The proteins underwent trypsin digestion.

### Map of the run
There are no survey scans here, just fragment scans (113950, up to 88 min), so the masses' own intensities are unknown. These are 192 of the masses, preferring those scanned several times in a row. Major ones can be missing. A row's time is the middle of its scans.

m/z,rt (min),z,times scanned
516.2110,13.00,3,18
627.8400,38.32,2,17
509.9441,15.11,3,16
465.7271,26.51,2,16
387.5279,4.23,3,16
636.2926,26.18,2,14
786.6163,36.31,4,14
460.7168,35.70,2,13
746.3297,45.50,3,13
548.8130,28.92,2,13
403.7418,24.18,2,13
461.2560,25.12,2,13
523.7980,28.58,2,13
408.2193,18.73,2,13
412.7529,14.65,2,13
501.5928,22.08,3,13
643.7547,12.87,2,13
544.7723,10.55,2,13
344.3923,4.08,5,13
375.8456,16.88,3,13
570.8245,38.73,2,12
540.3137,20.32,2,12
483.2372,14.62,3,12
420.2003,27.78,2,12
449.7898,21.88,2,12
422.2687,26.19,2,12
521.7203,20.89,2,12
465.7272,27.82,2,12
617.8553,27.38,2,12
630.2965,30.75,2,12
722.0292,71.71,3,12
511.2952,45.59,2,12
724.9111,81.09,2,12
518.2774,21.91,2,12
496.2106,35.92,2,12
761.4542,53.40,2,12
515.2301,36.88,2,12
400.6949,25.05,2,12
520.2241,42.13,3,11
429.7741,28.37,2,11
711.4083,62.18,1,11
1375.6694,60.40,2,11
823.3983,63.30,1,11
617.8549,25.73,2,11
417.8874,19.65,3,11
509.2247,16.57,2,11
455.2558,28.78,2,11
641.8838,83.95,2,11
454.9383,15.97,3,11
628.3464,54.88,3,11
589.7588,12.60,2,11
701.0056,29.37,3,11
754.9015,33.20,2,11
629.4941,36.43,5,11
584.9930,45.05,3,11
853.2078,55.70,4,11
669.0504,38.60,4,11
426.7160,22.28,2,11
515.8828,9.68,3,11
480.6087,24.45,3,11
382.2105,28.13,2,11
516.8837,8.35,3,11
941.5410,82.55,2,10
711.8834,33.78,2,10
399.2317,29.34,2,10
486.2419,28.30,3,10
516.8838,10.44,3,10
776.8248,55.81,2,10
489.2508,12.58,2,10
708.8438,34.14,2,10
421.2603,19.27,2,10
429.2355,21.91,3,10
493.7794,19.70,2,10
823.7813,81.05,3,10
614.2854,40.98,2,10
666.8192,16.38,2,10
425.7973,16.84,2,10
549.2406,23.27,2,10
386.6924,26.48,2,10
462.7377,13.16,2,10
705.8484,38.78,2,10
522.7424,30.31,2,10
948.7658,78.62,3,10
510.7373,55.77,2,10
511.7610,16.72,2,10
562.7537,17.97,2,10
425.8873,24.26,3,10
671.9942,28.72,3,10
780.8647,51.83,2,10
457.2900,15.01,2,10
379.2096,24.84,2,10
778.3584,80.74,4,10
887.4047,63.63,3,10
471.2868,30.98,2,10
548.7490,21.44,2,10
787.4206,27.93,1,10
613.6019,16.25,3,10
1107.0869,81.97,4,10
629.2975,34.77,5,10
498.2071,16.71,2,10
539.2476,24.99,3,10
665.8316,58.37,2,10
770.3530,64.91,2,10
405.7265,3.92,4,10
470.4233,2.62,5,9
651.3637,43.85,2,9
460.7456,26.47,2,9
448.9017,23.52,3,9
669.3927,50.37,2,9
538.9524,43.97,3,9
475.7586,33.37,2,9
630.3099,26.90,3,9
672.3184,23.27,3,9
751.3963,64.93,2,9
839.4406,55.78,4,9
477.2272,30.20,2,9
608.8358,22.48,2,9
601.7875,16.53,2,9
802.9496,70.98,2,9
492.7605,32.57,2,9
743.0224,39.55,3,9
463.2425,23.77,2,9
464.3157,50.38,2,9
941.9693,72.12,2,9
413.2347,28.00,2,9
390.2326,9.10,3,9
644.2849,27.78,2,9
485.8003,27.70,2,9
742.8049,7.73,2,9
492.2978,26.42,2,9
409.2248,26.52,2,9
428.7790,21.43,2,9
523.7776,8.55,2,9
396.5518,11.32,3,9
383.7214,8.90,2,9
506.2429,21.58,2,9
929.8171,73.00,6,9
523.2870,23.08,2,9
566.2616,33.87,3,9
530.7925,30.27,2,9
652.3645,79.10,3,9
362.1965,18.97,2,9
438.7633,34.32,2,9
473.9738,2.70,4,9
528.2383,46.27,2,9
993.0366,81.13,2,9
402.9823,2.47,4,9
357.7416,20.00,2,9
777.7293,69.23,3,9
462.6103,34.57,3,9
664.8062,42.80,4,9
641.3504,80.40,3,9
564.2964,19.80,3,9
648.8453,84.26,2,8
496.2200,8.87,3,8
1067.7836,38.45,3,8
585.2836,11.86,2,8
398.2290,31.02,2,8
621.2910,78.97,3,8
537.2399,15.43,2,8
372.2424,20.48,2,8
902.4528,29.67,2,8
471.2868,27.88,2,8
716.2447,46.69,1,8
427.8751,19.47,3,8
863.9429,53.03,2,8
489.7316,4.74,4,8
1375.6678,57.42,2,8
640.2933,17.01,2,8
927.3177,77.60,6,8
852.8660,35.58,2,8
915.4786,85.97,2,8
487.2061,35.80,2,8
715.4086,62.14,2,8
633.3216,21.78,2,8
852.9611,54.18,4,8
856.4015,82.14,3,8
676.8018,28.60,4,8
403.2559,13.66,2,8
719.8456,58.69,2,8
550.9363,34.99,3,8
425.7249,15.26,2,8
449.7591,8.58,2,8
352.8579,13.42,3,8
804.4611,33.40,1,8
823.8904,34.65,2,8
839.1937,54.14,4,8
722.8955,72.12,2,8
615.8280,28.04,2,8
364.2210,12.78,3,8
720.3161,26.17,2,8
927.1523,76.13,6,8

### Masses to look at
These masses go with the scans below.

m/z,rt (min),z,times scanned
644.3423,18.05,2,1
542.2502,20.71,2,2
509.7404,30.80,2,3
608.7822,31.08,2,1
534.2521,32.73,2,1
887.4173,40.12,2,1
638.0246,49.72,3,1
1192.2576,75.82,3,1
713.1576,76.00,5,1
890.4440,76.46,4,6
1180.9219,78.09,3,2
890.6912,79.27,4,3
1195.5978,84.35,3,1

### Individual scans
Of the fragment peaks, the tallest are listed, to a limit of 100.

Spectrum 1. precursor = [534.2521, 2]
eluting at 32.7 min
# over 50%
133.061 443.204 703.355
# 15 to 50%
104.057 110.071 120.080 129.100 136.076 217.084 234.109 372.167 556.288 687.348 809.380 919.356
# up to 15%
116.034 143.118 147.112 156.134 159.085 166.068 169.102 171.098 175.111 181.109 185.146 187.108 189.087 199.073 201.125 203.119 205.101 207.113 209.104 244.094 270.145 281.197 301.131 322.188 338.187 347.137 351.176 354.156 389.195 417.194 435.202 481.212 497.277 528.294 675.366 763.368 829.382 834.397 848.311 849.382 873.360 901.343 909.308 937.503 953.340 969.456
Possible sequences:
  AYHALFMTN, probability 99%
Peak assignments: y1 133.06, y2 234.11, b3 372.17, b4 443.20, b5 556.29, b6 703.36, b7 834.40, y1-NH3 116.03, y2-NH3 217.08, y3-H2O 347.14, b3-H2O 354.16, a2 207.11, a5 528.29, a6 675.37, HA-CO internal 181.11, HA internal 209.10, YH internal 301.13, HAL internal 322.19, Imm-H 110.07, Imm-F 120.08, Imm-Y 136.08

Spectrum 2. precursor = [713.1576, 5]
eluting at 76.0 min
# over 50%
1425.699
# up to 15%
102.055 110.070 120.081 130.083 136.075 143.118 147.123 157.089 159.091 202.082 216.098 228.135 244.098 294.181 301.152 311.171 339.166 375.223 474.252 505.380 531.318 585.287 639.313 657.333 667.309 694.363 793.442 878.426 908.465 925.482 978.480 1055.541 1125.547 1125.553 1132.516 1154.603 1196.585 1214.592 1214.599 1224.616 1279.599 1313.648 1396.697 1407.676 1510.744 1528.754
Possible sequences:
  ENLFFNHQLAVTNPVSNYTTNVFDVYGVIDK with an M+3 precursor, probability 75%
  ENLFFNHQLAVTNPVSN(+0.98)YTTNVFDVYGVIDK with an M+2 precursor, probability 5%
  ENLFFNHQLAVTNPVSNYTTN(+0.98)VFDVYGVIDK with an M+2 precursor, probability 5%
The extra dalton could be deamidation or an isotope peak.
Peak assignments (top candidate): y3 375.22, y5 531.32, y7 793.44, y8 908.47, y9 1055.54, y10 1154.60, b10 1214.59, b11 1313.65, b11²⁺ 657.33, b13 1528.75, b3-H2O 339.17, b9-H2O 1125.55, b10-H2O 1196.59, b12-H2O 1396.70, b13-H2O 1510.74, a1 102.06, a2 216.10, VSN internal 301.15, NPV internal 311.17, Imm-H 110.07, Imm-F 120.08, Imm-Y 136.08

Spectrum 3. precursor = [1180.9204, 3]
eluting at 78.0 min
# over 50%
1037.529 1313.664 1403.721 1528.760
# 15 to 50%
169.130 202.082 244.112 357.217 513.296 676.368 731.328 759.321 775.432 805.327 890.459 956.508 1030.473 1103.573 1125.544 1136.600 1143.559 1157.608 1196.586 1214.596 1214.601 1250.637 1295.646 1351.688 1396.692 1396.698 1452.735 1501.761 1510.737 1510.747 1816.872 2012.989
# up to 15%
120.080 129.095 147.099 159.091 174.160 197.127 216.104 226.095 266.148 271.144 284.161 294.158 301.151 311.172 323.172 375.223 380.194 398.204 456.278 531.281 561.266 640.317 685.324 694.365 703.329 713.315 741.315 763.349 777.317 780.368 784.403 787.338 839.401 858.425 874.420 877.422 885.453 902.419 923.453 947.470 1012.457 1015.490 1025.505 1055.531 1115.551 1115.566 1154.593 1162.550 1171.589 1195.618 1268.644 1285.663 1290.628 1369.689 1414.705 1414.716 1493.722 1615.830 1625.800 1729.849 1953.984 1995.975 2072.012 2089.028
Possible sequences: no peptide assigned

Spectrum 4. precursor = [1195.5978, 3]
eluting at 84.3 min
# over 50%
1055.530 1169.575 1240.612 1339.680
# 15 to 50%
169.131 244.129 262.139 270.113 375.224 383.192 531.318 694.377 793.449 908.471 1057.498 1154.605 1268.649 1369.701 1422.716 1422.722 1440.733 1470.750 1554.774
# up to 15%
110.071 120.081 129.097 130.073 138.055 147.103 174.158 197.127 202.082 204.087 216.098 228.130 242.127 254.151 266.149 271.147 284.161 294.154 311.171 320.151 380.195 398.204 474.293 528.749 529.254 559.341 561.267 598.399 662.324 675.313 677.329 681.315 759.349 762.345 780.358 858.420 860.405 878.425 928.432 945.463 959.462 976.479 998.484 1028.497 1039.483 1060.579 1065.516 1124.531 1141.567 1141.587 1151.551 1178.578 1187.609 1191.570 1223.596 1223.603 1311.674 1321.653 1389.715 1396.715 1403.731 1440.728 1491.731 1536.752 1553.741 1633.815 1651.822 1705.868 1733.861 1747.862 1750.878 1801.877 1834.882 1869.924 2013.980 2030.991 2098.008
Possible sequences:
  (+26.02)-ENLFFNHQLAVTNPVSNYTTNVFDVYGVIDK, probability 90%
Peak assignments: y2 262.14, y3 375.22, y4 474.29, y5 531.32, y6 694.38, y7 793.45, y8 908.47, y9 1055.53, y10 1154.61, y11 1268.65, y12 1369.70, y13 1470.75, y14 1633.82, y15 1747.86, y16 1834.88, y18 2030.99, b3 383.19, b5 677.33, b7 928.43, b8²⁺ 528.75, b9 1169.58, b10 1240.61, b11 1339.68, b12 1440.73, b13 1554.77, b14 1651.82, b15 1750.88, b17²⁺ 976.48, y2-H2O 244.13, y18-NH3 2013.98, b9-H2O 1151.55, b10-NH3 1223.60, b12-H2O 1422.72, b13-H2O 1536.75, b15-NH3 1733.86, b18-NH3 2098.01, PV internal 197.13, SN internal 202.08, TN internal 216.10, PVS-H2O internal 266.15, PVS internal 284.16, NPV internal 311.17, NPVS internal 398.20, PVSNY internal 561.27, Imm-H 110.07, Imm-F 120.08, b8²⁺ M+1 529.25

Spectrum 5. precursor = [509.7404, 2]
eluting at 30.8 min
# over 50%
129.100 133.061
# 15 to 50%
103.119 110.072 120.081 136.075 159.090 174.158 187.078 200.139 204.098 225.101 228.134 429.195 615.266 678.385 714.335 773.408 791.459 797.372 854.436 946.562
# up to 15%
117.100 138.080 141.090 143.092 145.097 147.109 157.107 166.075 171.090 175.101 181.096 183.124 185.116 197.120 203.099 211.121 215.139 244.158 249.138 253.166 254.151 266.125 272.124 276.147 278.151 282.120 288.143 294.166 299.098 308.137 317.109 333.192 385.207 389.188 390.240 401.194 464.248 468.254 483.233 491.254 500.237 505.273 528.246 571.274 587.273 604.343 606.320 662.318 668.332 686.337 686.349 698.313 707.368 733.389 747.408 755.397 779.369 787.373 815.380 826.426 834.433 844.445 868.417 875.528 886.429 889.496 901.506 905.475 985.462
Possible sequences:
  SHGFWVTAN, probability 99%
Peak assignments: y1 133.06, y2 204.10, b2 225.10, b3 282.12, b5 615.27, b5²⁺ 308.14, b6 714.34, b7 815.38, b8 886.43, b7-H2O 797.37, b8-H2O 868.42, a5 587.27, a6 686.34, Imm-H 110.07, Imm-F 120.08, Imm-W 159.09

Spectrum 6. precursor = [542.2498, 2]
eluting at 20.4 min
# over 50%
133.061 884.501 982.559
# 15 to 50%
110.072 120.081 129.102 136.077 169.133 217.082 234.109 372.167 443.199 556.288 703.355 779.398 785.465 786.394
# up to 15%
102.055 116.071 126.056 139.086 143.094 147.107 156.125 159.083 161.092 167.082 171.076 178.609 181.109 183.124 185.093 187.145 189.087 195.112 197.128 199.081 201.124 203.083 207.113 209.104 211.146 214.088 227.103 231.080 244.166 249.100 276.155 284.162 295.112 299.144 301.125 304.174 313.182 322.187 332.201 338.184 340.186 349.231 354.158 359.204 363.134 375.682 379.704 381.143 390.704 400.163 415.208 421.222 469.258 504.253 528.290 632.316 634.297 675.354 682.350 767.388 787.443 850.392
Against scan 1, this peptide measures about 16.00 Da heavier. Recurring here: that scan's b3, b4, b5, b6, y1 and y2. Shifted by that mass: scan 1's b7 to 850.39.
Possible sequences:
  AYHALFM(+15.99)TN, probability 99%
Peak assignments: y1 133.06, y2 234.11, y3 381.14, b3 372.17, b4 443.20, b5 556.29, b6 703.36, b7 850.39, y2-NH3 217.08, y3-H2O 363.13, b3-H2O 354.16, b7-CH4SO 786.39, a2 207.11, a4 415.21, a5 528.29, HAL internal 322.19, HALF internal 469.26, Imm-H 110.07, Imm-F 120.08, Imm-Y 136.08

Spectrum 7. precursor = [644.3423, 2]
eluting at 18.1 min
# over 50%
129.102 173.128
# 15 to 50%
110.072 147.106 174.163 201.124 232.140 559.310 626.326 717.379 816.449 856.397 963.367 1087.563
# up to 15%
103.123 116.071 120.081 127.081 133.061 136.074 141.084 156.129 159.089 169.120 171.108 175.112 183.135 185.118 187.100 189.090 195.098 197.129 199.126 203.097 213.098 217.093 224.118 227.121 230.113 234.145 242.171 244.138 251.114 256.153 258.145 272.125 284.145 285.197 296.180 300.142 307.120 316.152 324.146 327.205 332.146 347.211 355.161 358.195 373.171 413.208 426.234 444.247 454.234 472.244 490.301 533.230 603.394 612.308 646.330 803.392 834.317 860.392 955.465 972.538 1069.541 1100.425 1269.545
Possible sequences:
  TVDGVVASPDLSK, probability 99%
Peak assignments: y2 234.15, y5 559.31, y7 717.38, y8 816.45, y10 972.54, y11 1087.56, b2 201.12, b3 316.15, b4 373.17, b5 472.24, y1-H2O 129.10, y4-H2O 444.25, b4-H2O 355.16, b5-H2O 454.23, a2 173.13, VAS internal 258.15, VDG internal 272.13, GVVA internal 327.21

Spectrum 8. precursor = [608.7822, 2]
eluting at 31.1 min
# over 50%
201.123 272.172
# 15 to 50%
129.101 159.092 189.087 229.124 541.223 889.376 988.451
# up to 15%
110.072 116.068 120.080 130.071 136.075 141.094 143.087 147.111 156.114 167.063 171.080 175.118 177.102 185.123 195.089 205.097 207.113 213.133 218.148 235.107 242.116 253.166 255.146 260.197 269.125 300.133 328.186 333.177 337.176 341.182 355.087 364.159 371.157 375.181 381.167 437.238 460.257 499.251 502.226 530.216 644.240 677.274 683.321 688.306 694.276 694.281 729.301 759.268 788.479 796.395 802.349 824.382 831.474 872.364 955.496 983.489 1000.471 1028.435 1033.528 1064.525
Possible sequences:
  DIVSNWDDPR, probability 99%
Peak assignments: y1 175.12, y2 272.17, y4 502.23, y5 688.31, y6 802.35, y7 889.38, y8 988.45, b3 328.19, y2-NH3 255.15, a2 201.12, Imm-W 159.09

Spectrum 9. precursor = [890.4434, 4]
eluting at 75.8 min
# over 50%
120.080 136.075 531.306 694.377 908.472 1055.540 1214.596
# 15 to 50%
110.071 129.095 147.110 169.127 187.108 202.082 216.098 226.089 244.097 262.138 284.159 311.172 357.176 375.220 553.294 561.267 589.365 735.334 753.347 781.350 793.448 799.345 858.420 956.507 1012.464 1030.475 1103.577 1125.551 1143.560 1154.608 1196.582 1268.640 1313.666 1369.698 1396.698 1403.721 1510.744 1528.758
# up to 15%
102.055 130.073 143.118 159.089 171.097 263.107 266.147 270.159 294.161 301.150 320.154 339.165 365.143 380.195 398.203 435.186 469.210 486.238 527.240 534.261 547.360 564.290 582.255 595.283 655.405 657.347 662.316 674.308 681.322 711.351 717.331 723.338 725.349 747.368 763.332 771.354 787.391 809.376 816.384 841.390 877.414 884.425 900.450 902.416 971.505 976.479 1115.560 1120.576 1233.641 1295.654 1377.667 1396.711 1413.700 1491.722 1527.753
Compared with scan 4, this peptide measures about 26.03 Da lighter. Shared peaks include that scan's y3, y6, y7, y8, y9, y10, y11 and y12. Moved by the same mass: that scan's b7 to 902.42, b9 to 1143.56, b10 to 1214.60, b11 to 1313.67, b13 to 1528.76.
Possible sequences:
  ENLFFNHQLAVTNPVSNYTTNVFDVYGVIDK, probability 99%
Peak assignments: y1 147.11, y2 262.14, y3 375.22, y6 694.38, y7 793.45, y8 908.47, y9 1055.54, y10 1154.61, y11 1268.64, y12 1369.70, b3 357.18, b7 902.42, b8 1030.48, b9 1143.56, b10 1214.60, b11 1313.67, b13 1528.76, b3-H2O 339.17, b4-H2O 486.24, b8-H2O 1012.46, b9-H2O 1125.55, b10-H2O 1196.58, b11-H2O 1295.65, b12-H2O 1396.70, b13-H2O 1510.74, a1 102.06, a2 216.10, a9 1115.56, VS internal 187.11, SN internal 202.08, PVS internal 284.16, VSN internal 301.15, NPV internal 311.17, SNY internal 365.14, NPVS internal 398.20, DVYG internal 435.19, FNHQ internal 527.24, PVSNY internal 561.27, PVSNYT internal 662.32, Imm-H 110.07, Imm-F 120.08, Imm-Y 136.08

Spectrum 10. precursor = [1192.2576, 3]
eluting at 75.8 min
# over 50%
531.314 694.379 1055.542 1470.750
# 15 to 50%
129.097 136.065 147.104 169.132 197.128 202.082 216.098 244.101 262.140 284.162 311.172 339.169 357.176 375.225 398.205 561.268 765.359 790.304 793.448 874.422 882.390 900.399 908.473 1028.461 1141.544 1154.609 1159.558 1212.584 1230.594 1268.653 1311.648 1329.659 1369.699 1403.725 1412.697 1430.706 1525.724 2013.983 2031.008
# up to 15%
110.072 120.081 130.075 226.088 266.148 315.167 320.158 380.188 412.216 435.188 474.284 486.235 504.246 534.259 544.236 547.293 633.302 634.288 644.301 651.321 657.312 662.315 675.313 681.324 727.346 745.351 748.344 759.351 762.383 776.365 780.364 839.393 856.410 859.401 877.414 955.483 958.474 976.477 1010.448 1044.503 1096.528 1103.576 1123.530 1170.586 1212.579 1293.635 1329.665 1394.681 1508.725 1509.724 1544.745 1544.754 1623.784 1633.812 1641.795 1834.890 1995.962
Compared with scan 9, the neutral mass is about 16.01 Da heavier. The peaks in common include that scan's y3, y6, y7, y8, y9, y10, y11 and y12. Moved by the same mass: that scan's b9 to 1159.56, b10 to 1230.59, b11 to 1329.66, b13 to 1544.75.
Possible sequences:
  ENLFFNH(+15.99)QLAVTNPVSNYTTNVFDVYGVIDK, probability 75%
  none of these, probability 25%
Peak assignments: y2 262.14, y3 375.23, y5 531.31, y6 694.38, y7 793.45, y8 908.47, y9 1055.54, y10 1154.61, y11 1268.65, y12 1369.70, y13 1470.75, y14 1633.81, y16 1834.89, y18 2031.01, b3 357.18, b4 504.25, b6 765.36, b9 1159.56, b10 1230.59, b11 1329.66, b12 1430.71, b13 1544.75, b14 1641.80, y17-H2O²⁺ 958.47, y18-NH3 2013.98, b3-H2O 339.17, b4-H2O 486.24, b5-H2O 633.30, b5-NH3 634.29, b7-H2O 900.40, b8-H2O 1028.46, b9-H2O 1141.54, b10-H2O 1212.58, b11-H2O 1311.65, b12-H2O 1412.70, b14-H2O 1623.78, b18-NH3²⁺ 1044.50, a2 216.10, PV-CO internal 169.13, PV internal 197.13, SN internal 202.08, PVS-H2O internal 266.15, PVS internal 284.16, NPV internal 311.17, VTN internal 315.17, VYG internal 320.16, NPVS internal 398.21, VTNP internal 412.22, DVYG internal 435.19, PVSNY internal 561.27, PVSNYT internal 662.32, Imm-H 110.07, Imm-F 120.08

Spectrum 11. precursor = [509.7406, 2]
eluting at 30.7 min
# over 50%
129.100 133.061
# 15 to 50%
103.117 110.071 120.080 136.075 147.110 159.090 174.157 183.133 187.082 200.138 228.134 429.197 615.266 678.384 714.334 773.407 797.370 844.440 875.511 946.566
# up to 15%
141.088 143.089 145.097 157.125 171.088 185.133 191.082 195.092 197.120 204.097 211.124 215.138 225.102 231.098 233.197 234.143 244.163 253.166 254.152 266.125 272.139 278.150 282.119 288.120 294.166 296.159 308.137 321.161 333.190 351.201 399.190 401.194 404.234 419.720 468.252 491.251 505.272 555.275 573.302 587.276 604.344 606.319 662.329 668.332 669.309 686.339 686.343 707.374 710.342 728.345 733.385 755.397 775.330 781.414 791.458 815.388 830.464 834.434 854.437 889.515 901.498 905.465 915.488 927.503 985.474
Same precursor as scan 5 and at about the same time. Shared peaks include that scan's b3, b5, b5²⁺, b6, b7, y1 and y2.
Possible sequences:
  SHGFWVTAN, probability 99%
Peak assignments: y1 133.06, y2 204.10, b3 282.12, b5 615.27, b5²⁺ 308.14, b6 714.33, b7 815.39, y3-NH3 288.12, b7-H2O 797.37, b7-H2O²⁺ 399.19, a6 686.34, Imm-H 110.07, Imm-F 120.08, Imm-W 159.09

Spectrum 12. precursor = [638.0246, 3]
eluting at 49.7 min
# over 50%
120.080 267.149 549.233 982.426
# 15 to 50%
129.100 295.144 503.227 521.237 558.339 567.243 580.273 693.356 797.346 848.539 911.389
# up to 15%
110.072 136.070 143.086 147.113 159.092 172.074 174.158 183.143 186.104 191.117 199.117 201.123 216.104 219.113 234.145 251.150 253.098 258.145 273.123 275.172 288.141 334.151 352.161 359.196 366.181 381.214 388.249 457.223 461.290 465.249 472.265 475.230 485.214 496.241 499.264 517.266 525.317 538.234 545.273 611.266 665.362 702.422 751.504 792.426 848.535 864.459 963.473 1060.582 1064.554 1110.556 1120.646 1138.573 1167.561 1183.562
Possible sequences:
  HDVIDLVGNTPLIHLQK, probability 99%
Peak assignments: y1 147.11, y2 275.17, y3 388.25, y4 525.32, y7 848.54, y10 1120.65, b2 253.10, b3 352.16, b4 465.25, b5 580.27, b6 693.36, b7 792.43, b9 963.47, b10 1064.55, y2-NH3 258.15, b3-H2O 334.15, a6 665.36, Imm-H 110.07
Apparently also in the isolation window: FFANWDDFSK (2+), giving y2 234.15, b2 295.14, b3 366.18, y3 381.21, y4 496.24, y5 611.27, y6 797.35, y7 911.39, y8 982.43

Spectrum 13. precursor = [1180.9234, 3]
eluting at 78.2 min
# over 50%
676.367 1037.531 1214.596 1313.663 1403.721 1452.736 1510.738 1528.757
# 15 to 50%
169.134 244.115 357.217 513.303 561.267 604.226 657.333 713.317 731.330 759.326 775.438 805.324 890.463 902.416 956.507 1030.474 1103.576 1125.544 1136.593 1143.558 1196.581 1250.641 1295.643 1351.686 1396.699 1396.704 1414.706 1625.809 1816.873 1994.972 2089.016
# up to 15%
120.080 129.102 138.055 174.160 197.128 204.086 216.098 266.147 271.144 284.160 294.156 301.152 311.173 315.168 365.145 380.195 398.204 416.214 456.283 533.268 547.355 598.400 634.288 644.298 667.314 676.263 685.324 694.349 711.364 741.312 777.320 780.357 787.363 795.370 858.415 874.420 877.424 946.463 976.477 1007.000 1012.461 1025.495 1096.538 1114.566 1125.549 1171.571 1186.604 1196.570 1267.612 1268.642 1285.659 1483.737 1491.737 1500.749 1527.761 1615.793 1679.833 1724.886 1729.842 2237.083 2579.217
Against scan 9, this peptide measures about 18.00 Da lighter. The peaks in common include scan 9's b7, b8, b9, b10, b11 and b13. Shifted by that mass: scan 9's y3 to 357.22, y6 to 676.37, y7 to 775.44, y8 to 890.46, y9 to 1037.53.
Possible sequences:
  ENLFFNHQLAVTNPVSNYTTNVFDVYGVID(-18.01)K, probability 85%
  none of these, probability 15%
Peak assignments: y3 357.22, y4 456.28, y5 513.30, y6 676.37, y7 775.44, y8 890.46, y9 1037.53, y10 1136.59, y11 1250.64, y12 1351.69, y13 1452.74, y14 1615.79, y15 1729.84, y16 1816.87, y18²⁺ 1007.00, b7 902.42, b8 1030.47, b9 1143.56, b10 1214.60, b11 1313.66, b11²⁺ 657.33, b12 1414.71, b13 1528.76, b14 1625.81, b15 1724.89, b18 2089.02, y1-H2O 129.10, y18-H2O 1994.97, b5-NH3 634.29, b8-H2O 1012.46, b9-H2O 1125.55, b10-H2O 1196.58, b11-H2O 1295.64, b12-H2O 1396.70, b13-H2O 1510.74, a2 216.10, a7 874.42, a10 1186.60, PV-CO internal 169.13, PV internal 197.13, PVS internal 284.16, VSN internal 301.15, NPV internal 311.17, VTN internal 315.17, SNY internal 365.15, NPVS internal 398.20, TTNV internal 416.21, PVSNY internal 561.27, Imm-F 120.08

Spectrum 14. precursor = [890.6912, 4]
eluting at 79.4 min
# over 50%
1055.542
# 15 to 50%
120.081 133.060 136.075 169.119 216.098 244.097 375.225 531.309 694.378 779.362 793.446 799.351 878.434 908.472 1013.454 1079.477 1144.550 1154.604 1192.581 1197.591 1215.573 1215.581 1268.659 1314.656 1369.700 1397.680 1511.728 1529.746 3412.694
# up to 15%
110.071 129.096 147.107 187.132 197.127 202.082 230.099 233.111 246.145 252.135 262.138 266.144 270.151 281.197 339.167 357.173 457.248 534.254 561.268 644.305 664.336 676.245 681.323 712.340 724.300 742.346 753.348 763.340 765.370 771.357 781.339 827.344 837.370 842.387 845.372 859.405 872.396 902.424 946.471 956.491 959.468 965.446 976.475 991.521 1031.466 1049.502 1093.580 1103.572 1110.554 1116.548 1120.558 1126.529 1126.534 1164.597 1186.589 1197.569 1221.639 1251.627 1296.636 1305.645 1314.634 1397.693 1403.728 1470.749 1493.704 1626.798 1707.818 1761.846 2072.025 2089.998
Possible sequences:
  ENLFFN(+0.98)HQLAVTNPVSNYTTNVFDVYGVIDK, probability 50%
  ENLFFNHQ(+0.98)LAVTNPVSNYTTNVFDVYGVIDK, probability 50%
Too few site-determining ions to place the modification firmly.
Peak assignments (top candidate): y2 262.14, y3 375.23, y5 531.31, y6 694.38, y7 793.45, y8 908.47, y9 1055.54, y10 1154.60, y11 1268.66, y12 1369.70, y13 1470.75, y25²⁺ 1397.69, b2 244.10, b3 357.17, b8 1031.47, b9 1144.55, b10 1215.58, b11 1314.66, b13 1529.75, b13²⁺ 765.37, b14 1626.80, b18 2090.00, y11-NH3 1251.63, y30-H2O 3412.69, b3-H2O 339.17, b8-H2O 1013.45, b9-H2O 1126.53, b10-H2O 1197.57, b11-H2O 1296.64, b12-H2O 1397.68, b13-H2O 1511.73, b15-H2O 1707.82, b18-H2O 2072.03, a2 216.10, a9 1116.55, PV internal 197.13, SN internal 202.08, PVSNY internal 561.27, Imm-H 110.07, Imm-F 120.08, Imm-Y 136.08

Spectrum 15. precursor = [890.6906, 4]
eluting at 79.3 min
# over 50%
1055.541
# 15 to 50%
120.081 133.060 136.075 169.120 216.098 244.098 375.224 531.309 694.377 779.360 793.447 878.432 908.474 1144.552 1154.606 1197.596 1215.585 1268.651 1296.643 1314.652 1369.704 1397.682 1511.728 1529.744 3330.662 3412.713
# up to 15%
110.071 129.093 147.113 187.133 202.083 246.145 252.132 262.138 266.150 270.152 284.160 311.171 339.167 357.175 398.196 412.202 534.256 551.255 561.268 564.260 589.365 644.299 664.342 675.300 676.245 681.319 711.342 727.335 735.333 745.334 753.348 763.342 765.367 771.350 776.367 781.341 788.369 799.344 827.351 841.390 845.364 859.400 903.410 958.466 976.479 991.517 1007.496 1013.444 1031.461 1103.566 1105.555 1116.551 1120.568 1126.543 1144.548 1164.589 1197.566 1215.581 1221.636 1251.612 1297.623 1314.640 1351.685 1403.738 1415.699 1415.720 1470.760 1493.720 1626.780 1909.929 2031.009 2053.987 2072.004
Against scan 9, this peptide measures about 0.99 Da heavier. The peaks in common include scan 9's y3, y6, y7, y8, y9, y10, y11 and y12. Shifted by that mass: scan 9's b7 to 903.41, b8 to 1031.46, b9 to 1144.55, b10 to 1215.58, b11 to 1314.65.
Possible sequences:
  ENLFFN(+0.98)HQLAVTNPVSNYTTNVFDVYGVIDK, probability 90%
Peak assignments: y1 147.11, y2 262.14, y3 375.22, y5 531.31, y6 694.38, y7 793.45, y8 908.47, y9 1055.54, y10 1154.61, y11 1268.65, y12 1369.70, y13 1470.76, y18 2031.01, b3 357.18, b7 903.41, b8 1031.46, b9 1144.55, b10 1215.58, b11 1314.65, b12 1415.70, b13 1529.74, b13²⁺ 765.37, b14 1626.78, y11-NH3 1251.61, y12-H2O 1351.69, y17-H2O²⁺ 958.47, y18-NH3²⁺ 1007.50, y21-NH3²⁺ 1164.59, y30-H2O 3412.71, b3-H2O 339.17, b8-H2O 1013.44, b9-H2O 1126.54, b9-NH3²⁺ 564.26, b10-H2O 1197.57, b11-H2O 1296.64, b11-NH3 1297.62, b13-H2O 1511.73, b17-NH3 1909.93, b18-H2O 2072.00, a2 216.10, a9 1116.55, SN internal 202.08, PVS-H2O internal 266.15, PVS internal 284.16, NPV internal 311.17, PVSNY internal 561.27, Imm-H 110.07, Imm-F 120.08, Imm-Y 136.08

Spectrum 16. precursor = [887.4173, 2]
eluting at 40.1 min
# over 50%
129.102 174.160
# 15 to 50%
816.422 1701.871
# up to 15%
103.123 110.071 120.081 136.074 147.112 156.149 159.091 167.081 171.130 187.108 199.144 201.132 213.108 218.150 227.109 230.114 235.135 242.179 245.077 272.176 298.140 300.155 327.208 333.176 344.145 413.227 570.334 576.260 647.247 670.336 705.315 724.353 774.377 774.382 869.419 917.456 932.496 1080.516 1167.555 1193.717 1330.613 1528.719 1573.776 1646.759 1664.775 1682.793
Possible sequences:
  EDVVYSYVIENEEGK with an M+1 precursor, probability 99%
Peak assignments: y1 147.11, y3 333.18, y5 576.26, y8 917.46, y9 1080.52, y10 1167.56, y11 1330.61, b2 245.08, b3 344.15, y1-H2O 129.10, y2-NH3 187.11, Imm-Y 136.07

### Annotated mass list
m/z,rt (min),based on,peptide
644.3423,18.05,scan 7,TVDGVVASPDLSK
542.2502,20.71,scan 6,AYHALFM(+15.99)TN
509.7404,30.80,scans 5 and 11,SHGFWVTAN
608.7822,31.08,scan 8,DIVSNWDDPR
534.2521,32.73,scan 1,AYHALFMTN
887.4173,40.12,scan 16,EDVVYSYVIENEEGK with an M+1 precursor
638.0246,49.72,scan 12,HDVIDLVGNTPLIHLQK
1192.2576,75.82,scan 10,ENLFFNH(+15.99)QLAVTNPVSNYTTNVFDVYGVIDK (uncertain)
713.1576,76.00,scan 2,ENLFFNHQLAVTNPVSNYTTNVFDVYGVIDK with an M+3 precursor (uncertain)
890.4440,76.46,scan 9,ENLFFNHQLAVTNPVSNYTTNVFDVYGVIDK
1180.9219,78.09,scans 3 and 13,ENLFFNHQLAVTNPVSNYTTNVFDVYGVID(-18.01)K
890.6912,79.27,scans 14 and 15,ENLFFN(+0.98)HQLAVTNPVSNYTTNVFDVYGVIDK
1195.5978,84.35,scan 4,(+26.02)-ENLFFNHQLAVTNPVSNYTTNVFDVYGVIDK